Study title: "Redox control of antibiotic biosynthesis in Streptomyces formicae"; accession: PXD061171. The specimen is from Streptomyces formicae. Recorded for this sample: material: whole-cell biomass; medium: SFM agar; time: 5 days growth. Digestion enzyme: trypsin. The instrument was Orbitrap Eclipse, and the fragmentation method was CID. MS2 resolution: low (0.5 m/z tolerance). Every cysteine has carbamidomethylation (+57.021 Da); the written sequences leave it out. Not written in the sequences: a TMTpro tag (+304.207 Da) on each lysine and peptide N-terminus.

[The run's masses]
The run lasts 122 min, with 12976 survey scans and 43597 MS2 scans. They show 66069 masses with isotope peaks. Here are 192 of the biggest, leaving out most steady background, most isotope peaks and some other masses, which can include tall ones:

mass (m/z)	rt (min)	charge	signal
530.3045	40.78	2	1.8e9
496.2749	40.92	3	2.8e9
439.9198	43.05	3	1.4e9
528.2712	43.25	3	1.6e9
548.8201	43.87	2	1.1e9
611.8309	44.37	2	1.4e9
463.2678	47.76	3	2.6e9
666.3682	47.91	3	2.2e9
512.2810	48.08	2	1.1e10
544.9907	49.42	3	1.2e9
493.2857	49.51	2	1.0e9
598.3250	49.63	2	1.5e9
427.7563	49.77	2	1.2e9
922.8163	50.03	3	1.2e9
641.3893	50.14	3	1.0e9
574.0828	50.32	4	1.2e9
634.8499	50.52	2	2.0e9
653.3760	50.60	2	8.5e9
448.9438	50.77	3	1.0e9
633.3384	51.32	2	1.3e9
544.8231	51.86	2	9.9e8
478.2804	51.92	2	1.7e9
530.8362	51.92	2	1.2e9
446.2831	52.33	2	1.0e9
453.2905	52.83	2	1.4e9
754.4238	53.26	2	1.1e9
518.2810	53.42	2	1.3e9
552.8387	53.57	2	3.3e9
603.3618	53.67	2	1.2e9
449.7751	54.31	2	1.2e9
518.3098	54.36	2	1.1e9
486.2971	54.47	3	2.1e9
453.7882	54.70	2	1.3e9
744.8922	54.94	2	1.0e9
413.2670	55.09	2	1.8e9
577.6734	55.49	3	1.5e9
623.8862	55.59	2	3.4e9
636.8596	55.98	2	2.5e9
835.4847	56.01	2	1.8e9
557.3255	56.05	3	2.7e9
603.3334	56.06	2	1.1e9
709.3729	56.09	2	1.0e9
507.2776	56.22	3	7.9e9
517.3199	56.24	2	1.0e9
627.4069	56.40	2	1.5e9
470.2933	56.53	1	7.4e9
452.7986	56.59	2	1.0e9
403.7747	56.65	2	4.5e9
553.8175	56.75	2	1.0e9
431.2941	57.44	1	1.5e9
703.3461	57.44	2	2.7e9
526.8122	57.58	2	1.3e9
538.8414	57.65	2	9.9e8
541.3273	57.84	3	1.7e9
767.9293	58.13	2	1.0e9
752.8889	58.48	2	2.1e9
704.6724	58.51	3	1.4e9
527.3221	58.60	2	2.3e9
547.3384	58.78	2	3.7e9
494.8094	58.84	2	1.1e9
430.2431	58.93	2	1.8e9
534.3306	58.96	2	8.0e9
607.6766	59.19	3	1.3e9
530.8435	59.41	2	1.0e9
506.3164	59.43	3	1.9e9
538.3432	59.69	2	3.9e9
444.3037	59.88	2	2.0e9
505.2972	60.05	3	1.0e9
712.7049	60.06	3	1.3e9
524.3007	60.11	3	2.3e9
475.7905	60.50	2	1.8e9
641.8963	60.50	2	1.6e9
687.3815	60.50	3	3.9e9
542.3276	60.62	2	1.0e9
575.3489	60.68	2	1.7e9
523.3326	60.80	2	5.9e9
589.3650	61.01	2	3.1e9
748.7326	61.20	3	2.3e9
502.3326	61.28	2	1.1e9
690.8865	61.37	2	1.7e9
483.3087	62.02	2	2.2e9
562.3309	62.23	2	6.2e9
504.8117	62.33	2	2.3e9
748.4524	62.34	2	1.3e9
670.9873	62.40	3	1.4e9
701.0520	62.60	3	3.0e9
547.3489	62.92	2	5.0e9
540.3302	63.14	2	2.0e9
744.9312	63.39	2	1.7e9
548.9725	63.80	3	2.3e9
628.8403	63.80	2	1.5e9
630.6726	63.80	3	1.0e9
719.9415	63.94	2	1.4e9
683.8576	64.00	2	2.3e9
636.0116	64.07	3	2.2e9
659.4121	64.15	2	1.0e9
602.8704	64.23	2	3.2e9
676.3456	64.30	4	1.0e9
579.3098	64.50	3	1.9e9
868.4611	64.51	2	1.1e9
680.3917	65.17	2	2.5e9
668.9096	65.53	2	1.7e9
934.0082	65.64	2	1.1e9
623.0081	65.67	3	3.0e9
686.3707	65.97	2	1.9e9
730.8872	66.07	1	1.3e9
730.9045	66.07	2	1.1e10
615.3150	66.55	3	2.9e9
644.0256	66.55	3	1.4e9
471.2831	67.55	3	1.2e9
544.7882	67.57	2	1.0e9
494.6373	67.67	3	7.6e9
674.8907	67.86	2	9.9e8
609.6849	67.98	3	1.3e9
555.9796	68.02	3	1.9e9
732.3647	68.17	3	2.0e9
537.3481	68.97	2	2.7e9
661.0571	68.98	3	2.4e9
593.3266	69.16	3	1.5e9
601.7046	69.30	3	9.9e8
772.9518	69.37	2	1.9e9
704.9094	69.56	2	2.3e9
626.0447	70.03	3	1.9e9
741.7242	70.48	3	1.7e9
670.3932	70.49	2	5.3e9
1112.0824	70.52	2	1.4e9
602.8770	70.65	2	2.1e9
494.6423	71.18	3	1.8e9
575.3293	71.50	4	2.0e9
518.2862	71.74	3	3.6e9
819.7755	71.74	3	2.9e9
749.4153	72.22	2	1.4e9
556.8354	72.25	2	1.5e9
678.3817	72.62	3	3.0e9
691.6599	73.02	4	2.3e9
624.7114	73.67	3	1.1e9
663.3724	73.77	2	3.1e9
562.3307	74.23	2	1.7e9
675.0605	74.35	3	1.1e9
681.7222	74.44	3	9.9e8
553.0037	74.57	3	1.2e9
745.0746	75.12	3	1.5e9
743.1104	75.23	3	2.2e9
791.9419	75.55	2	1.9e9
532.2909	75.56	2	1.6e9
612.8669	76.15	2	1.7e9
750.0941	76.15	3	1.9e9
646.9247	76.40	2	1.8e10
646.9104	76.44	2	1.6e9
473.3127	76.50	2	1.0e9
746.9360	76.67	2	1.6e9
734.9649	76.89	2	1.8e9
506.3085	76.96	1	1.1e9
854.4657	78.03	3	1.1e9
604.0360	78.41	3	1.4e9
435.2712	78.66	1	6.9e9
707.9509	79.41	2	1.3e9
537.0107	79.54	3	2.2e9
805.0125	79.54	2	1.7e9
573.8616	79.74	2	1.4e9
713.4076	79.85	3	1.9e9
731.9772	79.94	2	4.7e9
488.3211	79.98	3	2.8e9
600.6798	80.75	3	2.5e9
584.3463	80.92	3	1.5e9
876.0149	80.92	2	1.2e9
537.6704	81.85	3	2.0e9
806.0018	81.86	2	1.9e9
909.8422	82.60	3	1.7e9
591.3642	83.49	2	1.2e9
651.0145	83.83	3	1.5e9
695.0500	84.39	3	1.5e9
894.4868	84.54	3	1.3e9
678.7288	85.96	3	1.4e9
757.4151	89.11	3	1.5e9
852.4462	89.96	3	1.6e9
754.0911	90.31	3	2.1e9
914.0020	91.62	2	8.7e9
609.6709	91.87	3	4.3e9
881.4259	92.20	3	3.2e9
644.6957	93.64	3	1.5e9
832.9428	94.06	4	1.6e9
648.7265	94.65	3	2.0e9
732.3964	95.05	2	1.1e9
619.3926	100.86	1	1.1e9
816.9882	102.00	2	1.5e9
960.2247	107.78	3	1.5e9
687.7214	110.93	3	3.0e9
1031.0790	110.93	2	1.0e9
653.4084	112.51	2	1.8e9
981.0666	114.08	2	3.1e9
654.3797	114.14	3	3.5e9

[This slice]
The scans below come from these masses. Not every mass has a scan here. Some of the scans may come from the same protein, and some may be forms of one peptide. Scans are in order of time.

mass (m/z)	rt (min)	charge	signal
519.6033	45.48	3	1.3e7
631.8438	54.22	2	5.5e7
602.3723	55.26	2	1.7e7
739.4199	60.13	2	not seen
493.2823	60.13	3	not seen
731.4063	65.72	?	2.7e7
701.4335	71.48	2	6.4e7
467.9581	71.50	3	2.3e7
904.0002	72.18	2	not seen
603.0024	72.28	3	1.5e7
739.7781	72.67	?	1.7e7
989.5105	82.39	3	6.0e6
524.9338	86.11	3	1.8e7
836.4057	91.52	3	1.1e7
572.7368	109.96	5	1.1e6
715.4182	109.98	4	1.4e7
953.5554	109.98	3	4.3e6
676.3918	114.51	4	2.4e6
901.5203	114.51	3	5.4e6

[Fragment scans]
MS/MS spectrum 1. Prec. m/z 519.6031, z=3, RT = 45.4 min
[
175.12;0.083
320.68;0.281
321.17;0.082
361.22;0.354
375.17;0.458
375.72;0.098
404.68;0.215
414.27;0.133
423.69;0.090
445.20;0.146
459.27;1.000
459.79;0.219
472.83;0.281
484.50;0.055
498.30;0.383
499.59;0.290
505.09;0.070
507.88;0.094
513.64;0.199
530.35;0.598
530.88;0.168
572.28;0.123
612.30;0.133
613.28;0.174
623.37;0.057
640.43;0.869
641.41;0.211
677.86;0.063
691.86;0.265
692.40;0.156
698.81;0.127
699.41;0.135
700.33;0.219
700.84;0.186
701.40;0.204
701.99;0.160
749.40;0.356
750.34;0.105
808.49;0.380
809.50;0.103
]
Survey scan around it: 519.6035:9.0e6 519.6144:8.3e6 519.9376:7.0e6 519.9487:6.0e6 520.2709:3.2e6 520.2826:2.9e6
Leading candidate: CFHPAPEAPAR
Certainty: confident, 99%
Next best: n/a
Source protein: Thioesterase in siderophore biosynthesis gene cluster (KY5_5449c, A0A291QG15)
Peaks accounted for:
mz,ion
175.12,y1+
320.68,y6++
375.17,b3++
404.68,y8++
414.27,y4+
423.69,b4++
459.27,b5++
507.88,b6++
513.64,precursor-H2O+++
572.28,b7++
612.30,b2+
623.37,y6-NH3+
640.43,y6+
641.41,y6+ isotope
691.86,b10++
749.40,b3+
750.34,b3+ isotope
808.49,y8+
809.50,y8+ isotope

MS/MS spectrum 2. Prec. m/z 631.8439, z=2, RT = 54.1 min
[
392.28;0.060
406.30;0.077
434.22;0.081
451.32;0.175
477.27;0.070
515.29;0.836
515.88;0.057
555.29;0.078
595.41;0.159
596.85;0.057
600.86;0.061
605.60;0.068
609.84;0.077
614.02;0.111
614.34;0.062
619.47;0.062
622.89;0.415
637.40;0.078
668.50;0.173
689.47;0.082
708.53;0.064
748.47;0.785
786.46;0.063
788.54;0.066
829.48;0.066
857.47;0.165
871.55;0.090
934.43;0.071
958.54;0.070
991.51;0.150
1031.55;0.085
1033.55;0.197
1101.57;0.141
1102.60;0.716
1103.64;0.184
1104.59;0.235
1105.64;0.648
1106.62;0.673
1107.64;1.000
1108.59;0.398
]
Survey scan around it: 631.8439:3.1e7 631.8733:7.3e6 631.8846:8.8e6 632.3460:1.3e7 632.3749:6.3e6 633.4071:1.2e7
Leading candidate: TAAAEWGPR
Certainty: confident, 99%
Next best: n/a
Source protein: 3-oxoacyl-[acyl-carrier protein] reductase (KY5_0938c, A0A291Q384)
Peaks accounted for:
mz,ion
406.30,b1+
477.27,b2+
515.29,y4+
619.47,b4+
622.89,precursor-H2O++
748.47,b5+
786.46,y7+
857.47,y8+
934.43,b6+
991.51,b7+

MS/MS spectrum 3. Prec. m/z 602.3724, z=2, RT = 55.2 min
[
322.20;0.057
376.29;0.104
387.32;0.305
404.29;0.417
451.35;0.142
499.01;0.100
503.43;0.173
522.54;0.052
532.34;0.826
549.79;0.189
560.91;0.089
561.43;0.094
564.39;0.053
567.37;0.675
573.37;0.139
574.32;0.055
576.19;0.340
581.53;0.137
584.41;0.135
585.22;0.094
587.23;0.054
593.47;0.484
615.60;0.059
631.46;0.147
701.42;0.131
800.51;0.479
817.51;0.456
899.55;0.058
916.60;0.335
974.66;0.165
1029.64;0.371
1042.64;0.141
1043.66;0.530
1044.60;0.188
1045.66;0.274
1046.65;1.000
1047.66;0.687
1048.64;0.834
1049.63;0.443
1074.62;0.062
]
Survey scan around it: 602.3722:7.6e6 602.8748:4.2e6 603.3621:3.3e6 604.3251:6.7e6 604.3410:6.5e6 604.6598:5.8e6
Leading candidate: VVQGEVIR
Certainty: confident, 99%
Next best: n/a
Source protein: Cytoplasmic membrane protein FsxA (KY5_1164c, A0A291Q3J7)
Peaks accounted for:
mz,ion
376.29,a1+
387.32,y3+
404.29,b1+
503.43,b2+
573.37,y5+
574.32,y5+ isotope
593.47,precursor-H2O++
631.46,b3+
701.42,y6+
800.51,y7+
817.51,b5+
899.55,b6-NH3+
916.60,b6+
1029.64,b7+

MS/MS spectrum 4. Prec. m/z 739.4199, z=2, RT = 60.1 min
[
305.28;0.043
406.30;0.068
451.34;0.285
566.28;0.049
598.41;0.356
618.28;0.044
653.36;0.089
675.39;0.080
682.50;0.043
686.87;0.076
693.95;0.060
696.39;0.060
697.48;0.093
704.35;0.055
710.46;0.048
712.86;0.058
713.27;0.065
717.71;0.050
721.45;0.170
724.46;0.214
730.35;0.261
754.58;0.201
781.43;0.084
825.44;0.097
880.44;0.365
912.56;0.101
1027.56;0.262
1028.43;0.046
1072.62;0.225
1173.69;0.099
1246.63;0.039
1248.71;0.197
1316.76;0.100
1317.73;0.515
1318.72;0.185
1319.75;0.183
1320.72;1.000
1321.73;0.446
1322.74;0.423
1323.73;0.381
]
Leading candidate: TCSAGVFK
Certainty: confident, 99%
Next best: n/a
Source protein: UvrABC system protein C (uvrC, A0A291Q632)
Peaks accounted for:
mz,ion
406.30,b1+
451.34,y1+
566.28,b2+
598.41,y2+
653.36,b3+
696.39,a4+
697.48,y3+
724.46,b4+
730.35,precursor-H2O++
754.58,y4+
781.43,b5+
825.44,y5+
880.44,b6+
912.56,y6+
1027.56,b7+
1028.43,b7+ isotope
1072.62,y7+

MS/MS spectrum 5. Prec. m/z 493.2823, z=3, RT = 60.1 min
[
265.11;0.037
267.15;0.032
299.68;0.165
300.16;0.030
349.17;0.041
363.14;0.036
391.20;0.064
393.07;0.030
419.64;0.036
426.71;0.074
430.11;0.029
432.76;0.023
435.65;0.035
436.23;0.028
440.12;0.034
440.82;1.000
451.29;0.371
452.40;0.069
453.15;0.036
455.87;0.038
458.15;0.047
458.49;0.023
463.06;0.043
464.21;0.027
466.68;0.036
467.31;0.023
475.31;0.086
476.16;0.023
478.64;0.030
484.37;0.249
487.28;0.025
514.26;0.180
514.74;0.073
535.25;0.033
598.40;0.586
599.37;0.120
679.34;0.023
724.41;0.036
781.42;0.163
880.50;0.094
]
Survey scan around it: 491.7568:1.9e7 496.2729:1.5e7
The same neutral mass as scan 4, at another charge and at about the same time. Recurring here: scan 4's b4+, b5+, b6+, y1+ and y2+.
Leading candidate: TCSAGVFK
Certainty: confident, 99%
Next best: n/a
Source protein: UvrABC system protein C (uvrC, A0A291Q632)
Peaks accounted for:
mz,ion
299.68,y2++
391.20,b5++
440.82,b6++
451.29,y1+
452.40,y1+ isotope
514.26,b7++
598.40,y2+
599.37,y2+ isotope
724.41,b4+
781.42,b5+
880.50,b6+

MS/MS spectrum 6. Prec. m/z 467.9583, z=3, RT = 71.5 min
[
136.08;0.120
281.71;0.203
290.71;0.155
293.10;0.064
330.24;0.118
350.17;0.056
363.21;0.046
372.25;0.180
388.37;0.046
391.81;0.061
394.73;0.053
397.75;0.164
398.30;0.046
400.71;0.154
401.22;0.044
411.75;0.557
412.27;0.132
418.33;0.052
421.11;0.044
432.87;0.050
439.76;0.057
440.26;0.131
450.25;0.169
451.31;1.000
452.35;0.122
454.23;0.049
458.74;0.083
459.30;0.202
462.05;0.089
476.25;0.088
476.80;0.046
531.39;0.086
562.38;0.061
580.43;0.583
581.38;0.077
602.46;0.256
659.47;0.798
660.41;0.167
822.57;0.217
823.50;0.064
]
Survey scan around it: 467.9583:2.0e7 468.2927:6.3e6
Leading candidate: ILAGYEK
Certainty: confident, 99%
Next best: n/a
Source protein: GCN5-related N-acetyltransferase (KY5_0219, A0A291Q154)
Peaks accounted for:
mz,ion
136.08,imm Y
290.71,y2++
330.24,b4++
372.25,y3++
391.81,y4-H2O++
400.71,y4++
411.75,b5++
418.33,b1+
451.31,y1+
452.35,y1+ isotope
462.05,precursor-H2O+++
476.25,b6++
531.39,b2+
562.38,y2-H2O+
580.43,y2+
581.38,y2+ isotope
602.46,b3+
659.47,b4+
660.41,b4+ isotope
822.57,b5+
823.50,b5+ isotope

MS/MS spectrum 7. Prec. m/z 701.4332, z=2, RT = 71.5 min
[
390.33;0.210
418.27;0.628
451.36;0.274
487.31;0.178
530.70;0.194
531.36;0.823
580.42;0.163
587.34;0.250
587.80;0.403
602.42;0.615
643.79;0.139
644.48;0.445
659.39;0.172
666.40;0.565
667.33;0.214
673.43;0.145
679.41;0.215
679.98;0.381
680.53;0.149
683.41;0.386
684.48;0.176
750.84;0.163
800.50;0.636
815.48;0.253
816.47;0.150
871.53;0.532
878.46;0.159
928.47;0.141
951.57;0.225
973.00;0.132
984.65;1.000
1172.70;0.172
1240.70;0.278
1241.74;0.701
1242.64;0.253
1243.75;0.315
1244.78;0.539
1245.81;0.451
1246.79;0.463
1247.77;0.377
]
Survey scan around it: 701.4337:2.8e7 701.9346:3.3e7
Same neutral mass as scan 6, at another charge and at about the same time. The peaks in common include that scan's b1+, b2+, b3+, b4+, y1+ and y2+.
Leading candidate: ILAGYEK
Certainty: confident, 99%
Next best: n/a
Source protein: GCN5-related N-acetyltransferase (KY5_0219, A0A291Q154)
Peaks accounted for:
mz,ion
390.33,a1+
418.27,b1+
451.36,y1+
531.36,b2+
580.42,y2+
602.42,b3+
659.39,b4+
800.50,y4+
871.53,y5+
951.57,b6+
984.65,y6+

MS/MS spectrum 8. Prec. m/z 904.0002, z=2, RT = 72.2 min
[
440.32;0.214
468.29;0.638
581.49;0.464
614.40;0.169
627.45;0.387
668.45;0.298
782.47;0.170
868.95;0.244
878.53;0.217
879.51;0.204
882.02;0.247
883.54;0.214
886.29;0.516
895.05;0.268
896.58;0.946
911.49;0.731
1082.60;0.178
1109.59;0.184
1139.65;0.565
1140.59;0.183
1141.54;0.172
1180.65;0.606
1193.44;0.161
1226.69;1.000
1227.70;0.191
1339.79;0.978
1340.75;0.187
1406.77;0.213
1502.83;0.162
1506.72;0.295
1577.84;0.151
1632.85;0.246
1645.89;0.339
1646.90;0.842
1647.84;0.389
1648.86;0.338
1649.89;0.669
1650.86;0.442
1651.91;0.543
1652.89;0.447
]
Leading candidate: YLSGGEPTAPEIIR
Certainty: confident, 99%
Next best: n/a
Source protein: GCN5-related N-acetyltransferase (KY5_0219, A0A291Q154)
Peaks accounted for:
mz,ion
440.32,a1+
468.29,b1+
581.49,b2+
627.45,y5+
668.45,b3+
782.47,b5+
878.53,y8-H2O+
883.54,a6+
895.05,precursor-H2O++
896.58,y8+
911.49,b6+
1082.60,y10+
1109.59,b8+
1139.65,y11+
1140.59,y11+ isotope
1180.65,b9+
1226.69,y12+
1227.70,y12+ isotope
1339.79,y13+
1340.75,y13+ isotope
1406.77,b11+
1502.83,b12-NH3+
1632.85,b13+

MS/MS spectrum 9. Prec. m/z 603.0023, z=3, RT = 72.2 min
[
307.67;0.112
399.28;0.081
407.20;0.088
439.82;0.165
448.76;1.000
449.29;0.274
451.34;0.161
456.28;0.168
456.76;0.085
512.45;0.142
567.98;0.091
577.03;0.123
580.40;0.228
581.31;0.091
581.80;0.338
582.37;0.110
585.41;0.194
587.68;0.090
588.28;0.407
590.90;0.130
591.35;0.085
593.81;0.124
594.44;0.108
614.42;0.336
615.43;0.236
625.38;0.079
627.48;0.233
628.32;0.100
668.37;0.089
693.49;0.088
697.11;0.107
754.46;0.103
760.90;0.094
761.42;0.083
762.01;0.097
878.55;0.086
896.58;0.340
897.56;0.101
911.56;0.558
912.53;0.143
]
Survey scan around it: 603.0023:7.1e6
Same neutral mass as scan 8, at another charge and at about the same time. Recurring here: that scan's b3+, b6+, y5+ and y8+.
Leading candidate: YLSGGEPTAPEIIR
Certainty: probable, 90%
Next best: n/a
Source protein: GCN5-related N-acetyltransferase (KY5_0219, A0A291Q154)
Peaks accounted for:
mz,ion
448.76,y8++
512.45,y4-H2O+
581.80,b9-H2O++
590.90,b9++
627.48,y5+
628.32,y5+ isotope
668.37,b3+
896.58,y8+
897.56,y8+ isotope
911.56,b6+
912.53,b6+ isotope

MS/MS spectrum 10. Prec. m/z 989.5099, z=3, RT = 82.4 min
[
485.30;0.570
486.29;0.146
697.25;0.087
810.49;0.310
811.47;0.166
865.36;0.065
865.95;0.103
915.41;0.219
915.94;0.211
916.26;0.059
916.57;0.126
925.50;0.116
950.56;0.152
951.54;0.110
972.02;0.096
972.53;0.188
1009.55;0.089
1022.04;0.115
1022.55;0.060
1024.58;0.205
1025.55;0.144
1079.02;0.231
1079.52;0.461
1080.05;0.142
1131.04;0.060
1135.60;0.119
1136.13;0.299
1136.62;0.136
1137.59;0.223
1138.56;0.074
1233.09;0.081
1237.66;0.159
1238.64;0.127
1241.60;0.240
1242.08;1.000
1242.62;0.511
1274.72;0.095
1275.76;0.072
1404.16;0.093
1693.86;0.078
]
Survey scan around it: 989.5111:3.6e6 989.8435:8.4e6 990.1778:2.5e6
Leading candidate: GPTFGADGETPTGSLHIVDLPDPAAAR
Certainty: probable, 90%
Next best: n/a
Source protein: YCII-related domain-containing protein (KY5_0721c, A0A291Q1Z3)
Peaks accounted for:
mz,ion
485.30,y5+
486.29,y5+ isotope
697.25,y7+
810.49,y8+
811.47,y8+ isotope
865.95,y17++
915.41,b16++
925.50,y9+
950.56,b7+
951.54,b7+ isotope
1024.58,y10+
1025.55,y10+ isotope
1079.52,b19++
1131.04,y23++
1135.60,b20++
1136.62,b9+
1137.59,y11+
1138.56,y11+ isotope
1237.66,b10+
1238.64,b10+ isotope
1242.08,b22++
1274.72,y12+
1275.76,y12+ isotope

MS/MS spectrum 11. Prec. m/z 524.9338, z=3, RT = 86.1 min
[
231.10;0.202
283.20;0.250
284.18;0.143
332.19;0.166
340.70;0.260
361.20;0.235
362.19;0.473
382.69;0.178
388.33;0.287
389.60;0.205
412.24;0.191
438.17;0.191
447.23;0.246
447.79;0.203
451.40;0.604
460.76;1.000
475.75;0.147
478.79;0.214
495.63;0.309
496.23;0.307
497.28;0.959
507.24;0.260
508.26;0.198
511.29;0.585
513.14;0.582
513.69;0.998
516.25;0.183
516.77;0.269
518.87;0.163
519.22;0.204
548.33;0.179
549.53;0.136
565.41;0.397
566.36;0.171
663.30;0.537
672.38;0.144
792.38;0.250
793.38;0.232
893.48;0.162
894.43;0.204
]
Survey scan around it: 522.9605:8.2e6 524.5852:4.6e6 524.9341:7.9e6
Leading candidate: unassigned

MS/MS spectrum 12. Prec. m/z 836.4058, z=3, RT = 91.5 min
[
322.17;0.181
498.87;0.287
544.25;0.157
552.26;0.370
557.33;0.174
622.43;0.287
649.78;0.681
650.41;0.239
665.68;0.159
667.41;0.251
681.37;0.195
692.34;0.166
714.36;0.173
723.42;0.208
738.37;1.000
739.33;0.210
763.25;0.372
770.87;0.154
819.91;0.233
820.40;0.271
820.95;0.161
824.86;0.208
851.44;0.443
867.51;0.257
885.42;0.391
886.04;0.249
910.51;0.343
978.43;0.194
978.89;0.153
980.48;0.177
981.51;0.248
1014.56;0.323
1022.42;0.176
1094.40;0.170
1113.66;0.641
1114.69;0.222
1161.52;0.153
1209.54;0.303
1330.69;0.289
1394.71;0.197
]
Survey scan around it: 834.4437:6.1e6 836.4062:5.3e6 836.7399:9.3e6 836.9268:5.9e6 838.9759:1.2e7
Leading candidate: GFLTGSFVNADNELGEDDFR
Certainty: confident, 99%
Next best: n/a
Source protein: Aldo-keto reductase (KY5_2459c, A0A291Q7M1)
Peaks accounted for:
mz,ion
322.17,y2+
552.26,y4+
557.33,b8++
622.43,b3+
649.78,b10++
681.37,y5+
723.42,b4+
738.37,y6+
739.33,y6+ isotope
819.91,b13-H2O++
851.44,y7+
867.51,b6+
885.42,b14++
978.43,b16++
980.48,y8+
1014.56,b7+
1094.40,y9+
1113.66,b8+
1114.69,b8+ isotope
1209.54,y10+
1394.71,y12+

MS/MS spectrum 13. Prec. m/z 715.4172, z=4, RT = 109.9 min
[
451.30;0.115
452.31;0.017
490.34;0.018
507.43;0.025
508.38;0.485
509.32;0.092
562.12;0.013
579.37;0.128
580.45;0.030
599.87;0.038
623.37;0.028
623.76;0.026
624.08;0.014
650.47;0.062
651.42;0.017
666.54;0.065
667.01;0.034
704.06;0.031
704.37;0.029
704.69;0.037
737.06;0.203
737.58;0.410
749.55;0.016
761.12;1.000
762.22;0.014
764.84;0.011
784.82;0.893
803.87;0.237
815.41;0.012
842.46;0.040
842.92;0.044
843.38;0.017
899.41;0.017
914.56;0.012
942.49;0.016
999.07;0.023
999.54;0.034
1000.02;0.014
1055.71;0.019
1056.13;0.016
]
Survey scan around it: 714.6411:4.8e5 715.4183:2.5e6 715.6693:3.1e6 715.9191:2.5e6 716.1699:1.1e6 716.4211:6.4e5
Leading candidate: RSPDVPIEETVGVLAELVAAGK
Certainty: probable, 90%
Next best: n/a
Source protein: Aldo-keto reductase (KY5_2459c, A0A291Q7M1)
Peaks accounted for:
mz,ion
451.30,y1+
452.31,y1+ isotope
508.38,y2+
509.32,y2+ isotope
579.37,y3+
580.45,y3+ isotope
599.87,b8++
650.47,y4+
651.42,y4+ isotope
666.54,y11++
999.07,b16++

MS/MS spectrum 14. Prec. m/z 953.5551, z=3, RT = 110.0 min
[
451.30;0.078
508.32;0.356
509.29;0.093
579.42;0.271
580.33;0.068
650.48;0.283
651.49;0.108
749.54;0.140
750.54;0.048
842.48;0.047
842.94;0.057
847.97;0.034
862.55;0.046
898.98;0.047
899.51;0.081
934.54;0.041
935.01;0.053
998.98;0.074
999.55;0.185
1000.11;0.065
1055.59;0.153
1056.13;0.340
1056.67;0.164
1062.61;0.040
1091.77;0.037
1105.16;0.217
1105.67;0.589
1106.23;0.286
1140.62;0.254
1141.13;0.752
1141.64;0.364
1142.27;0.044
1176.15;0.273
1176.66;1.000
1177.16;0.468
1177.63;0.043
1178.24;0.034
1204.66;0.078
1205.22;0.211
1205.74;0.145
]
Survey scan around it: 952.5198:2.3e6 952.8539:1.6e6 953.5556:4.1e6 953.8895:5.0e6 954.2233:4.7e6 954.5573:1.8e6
The same neutral mass as scan 13, in a different charge state and at about the same time. The peaks in common include that scan's b16++, y1+, y2+, y3+ and y4+.
Leading candidate: RSPDVPIEETVGVLAELVAAGK
Certainty: probable, 90%
Next best: n/a
Source protein: Aldo-keto reductase (KY5_2459c, A0A291Q7M1)
Peaks accounted for:
mz,ion
451.30,y1+
508.32,y2+
509.29,y2+ isotope
579.42,y3+
580.33,y3+ isotope
650.48,y4+
651.49,y4+ isotope
749.54,y5+
750.54,y5+ isotope
862.55,y6+
899.51,b14++
934.54,b15++
998.98,b16++
1055.59,b17++
1062.61,y8+
1105.16,b18++
1141.13,b19++
1176.66,b20++
1204.66,b21++

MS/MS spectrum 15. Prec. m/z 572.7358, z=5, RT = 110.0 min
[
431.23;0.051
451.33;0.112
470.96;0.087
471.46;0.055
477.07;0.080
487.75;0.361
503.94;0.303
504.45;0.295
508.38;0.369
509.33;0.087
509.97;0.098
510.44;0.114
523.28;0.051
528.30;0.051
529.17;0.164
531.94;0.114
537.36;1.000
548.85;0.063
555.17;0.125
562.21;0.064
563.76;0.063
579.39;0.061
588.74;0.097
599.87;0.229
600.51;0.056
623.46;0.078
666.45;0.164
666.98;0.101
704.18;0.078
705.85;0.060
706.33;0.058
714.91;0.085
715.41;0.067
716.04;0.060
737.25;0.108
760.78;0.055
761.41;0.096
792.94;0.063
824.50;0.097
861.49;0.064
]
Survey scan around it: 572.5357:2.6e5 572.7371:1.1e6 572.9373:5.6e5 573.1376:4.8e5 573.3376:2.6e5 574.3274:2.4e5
Leading candidate: RSPDVPIEETVGVLAELVAAGK as its M+1 isotope
Certainty: confident, 99%
Next best: n/a
Source protein: Aldo-keto reductase (KY5_2459c, A0A291Q7M1)
Peaks accounted for:
mz,ion
451.33,y1+
508.38,y2+
509.33,y2+ isotope
531.94,y8++
579.39,y3+
599.87,b8++
666.45,y11++
714.91,b10++
792.94,b12++

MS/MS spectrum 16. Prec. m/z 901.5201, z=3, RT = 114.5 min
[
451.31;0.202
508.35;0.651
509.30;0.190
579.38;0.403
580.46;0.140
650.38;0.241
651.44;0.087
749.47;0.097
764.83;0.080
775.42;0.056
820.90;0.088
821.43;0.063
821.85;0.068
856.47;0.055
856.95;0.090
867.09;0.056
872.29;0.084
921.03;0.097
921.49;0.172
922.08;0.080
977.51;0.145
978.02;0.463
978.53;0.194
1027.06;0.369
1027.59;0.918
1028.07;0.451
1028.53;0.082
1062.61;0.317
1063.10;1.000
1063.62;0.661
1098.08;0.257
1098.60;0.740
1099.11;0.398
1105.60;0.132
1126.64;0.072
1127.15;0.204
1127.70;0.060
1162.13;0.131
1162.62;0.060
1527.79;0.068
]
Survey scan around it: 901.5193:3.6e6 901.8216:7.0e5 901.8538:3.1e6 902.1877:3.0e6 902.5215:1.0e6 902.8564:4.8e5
Compared with scan 13, this peptide measures about 156.10 Da lighter. The peaks in common include that scan's y1+, y2+, y3+ and y4+. Moved by the same mass, divided by the ion's charge: scan 13's b16++ to 921.49 (b15++ here).
Leading candidate: SPDVPIEETVGVLAELVAAGK
Certainty: probable, 90%
Next best: n/a
Source protein: Aldo-keto reductase (KY5_2459c, A0A291Q7M1)
Peaks accounted for:
mz,ion
451.31,y1+
508.35,y2+
509.30,y2+ isotope
579.38,y3+
580.46,y3+ isotope
650.38,y4+
651.44,y4+ isotope
749.47,y5+
764.83,b12++
820.90,b13++
856.95,b14++
921.49,b15++
978.02,b16++
1027.06,b17++
1062.61,y8+
1098.60,b19++
1126.64,b20++
1527.79,b12+

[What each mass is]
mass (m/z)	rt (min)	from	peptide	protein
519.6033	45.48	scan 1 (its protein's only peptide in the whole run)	CFHPAPEAPAR	Thioesterase in siderophore biosynthesis gene cluster (A0A291QG15) (rests on one peptide)
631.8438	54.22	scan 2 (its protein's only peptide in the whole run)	TAAAEWGPR	3-oxoacyl-[acyl-carrier protein] reductase (A0A291Q384) (rests on one peptide)
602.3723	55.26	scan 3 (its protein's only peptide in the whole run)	VVQGEVIR	Cytoplasmic membrane protein FsxA (A0A291Q3J7) (rests on one peptide)
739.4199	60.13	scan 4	TCSAGVFK	uvrC
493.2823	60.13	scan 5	TCSAGVFK	uvrC
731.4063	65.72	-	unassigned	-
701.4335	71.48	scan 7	ILAGYEK	GCN5-related N-acetyltransferase (A0A291Q154)
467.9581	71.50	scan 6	ILAGYEK	GCN5-related N-acetyltransferase (A0A291Q154)
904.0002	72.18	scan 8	YLSGGEPTAPEIIR	GCN5-related N-acetyltransferase (A0A291Q154)
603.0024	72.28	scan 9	YLSGGEPTAPEIIR	GCN5-related N-acetyltransferase (A0A291Q154)
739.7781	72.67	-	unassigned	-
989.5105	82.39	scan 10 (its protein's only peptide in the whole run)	GPTFGADGETPTGSLHIVDLPDPAAAR	YCII-related domain-containing protein (A0A291Q1Z3) (rests on one peptide)
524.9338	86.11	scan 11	unassigned	-
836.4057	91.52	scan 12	GFLTGSFVNADNELGEDDFR	Aldo-keto reductase (A0A291Q7M1)
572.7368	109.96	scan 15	RSPDVPIEETVGVLAELVAAGK as its M+1 isotope	Aldo-keto reductase (A0A291Q7M1)
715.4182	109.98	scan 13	RSPDVPIEETVGVLAELVAAGK	Aldo-keto reductase (A0A291Q7M1)
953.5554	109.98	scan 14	RSPDVPIEETVGVLAELVAAGK	Aldo-keto reductase (A0A291Q7M1)
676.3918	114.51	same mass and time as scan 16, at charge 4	SPDVPIEETVGVLAELVAAGK	Aldo-keto reductase (A0A291Q7M1)
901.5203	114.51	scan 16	SPDVPIEETVGVLAELVAAGK	Aldo-keto reductase (A0A291Q7M1)

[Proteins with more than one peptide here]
- Scans 6, 7, 8 and 9: 2 peptides of GCN5-related N-acetyltransferase (KY5_0219, A0A291Q154). These scans cover residues 35-48 and 55-61 of its 187 residues.
- Scans 12, 13, 14, 15 and 16: 3 peptides of Aldo-keto reductase (KY5_2459c, A0A291Q7M1). These scans cover residues 147-168 and 229-248 of its 357 residues.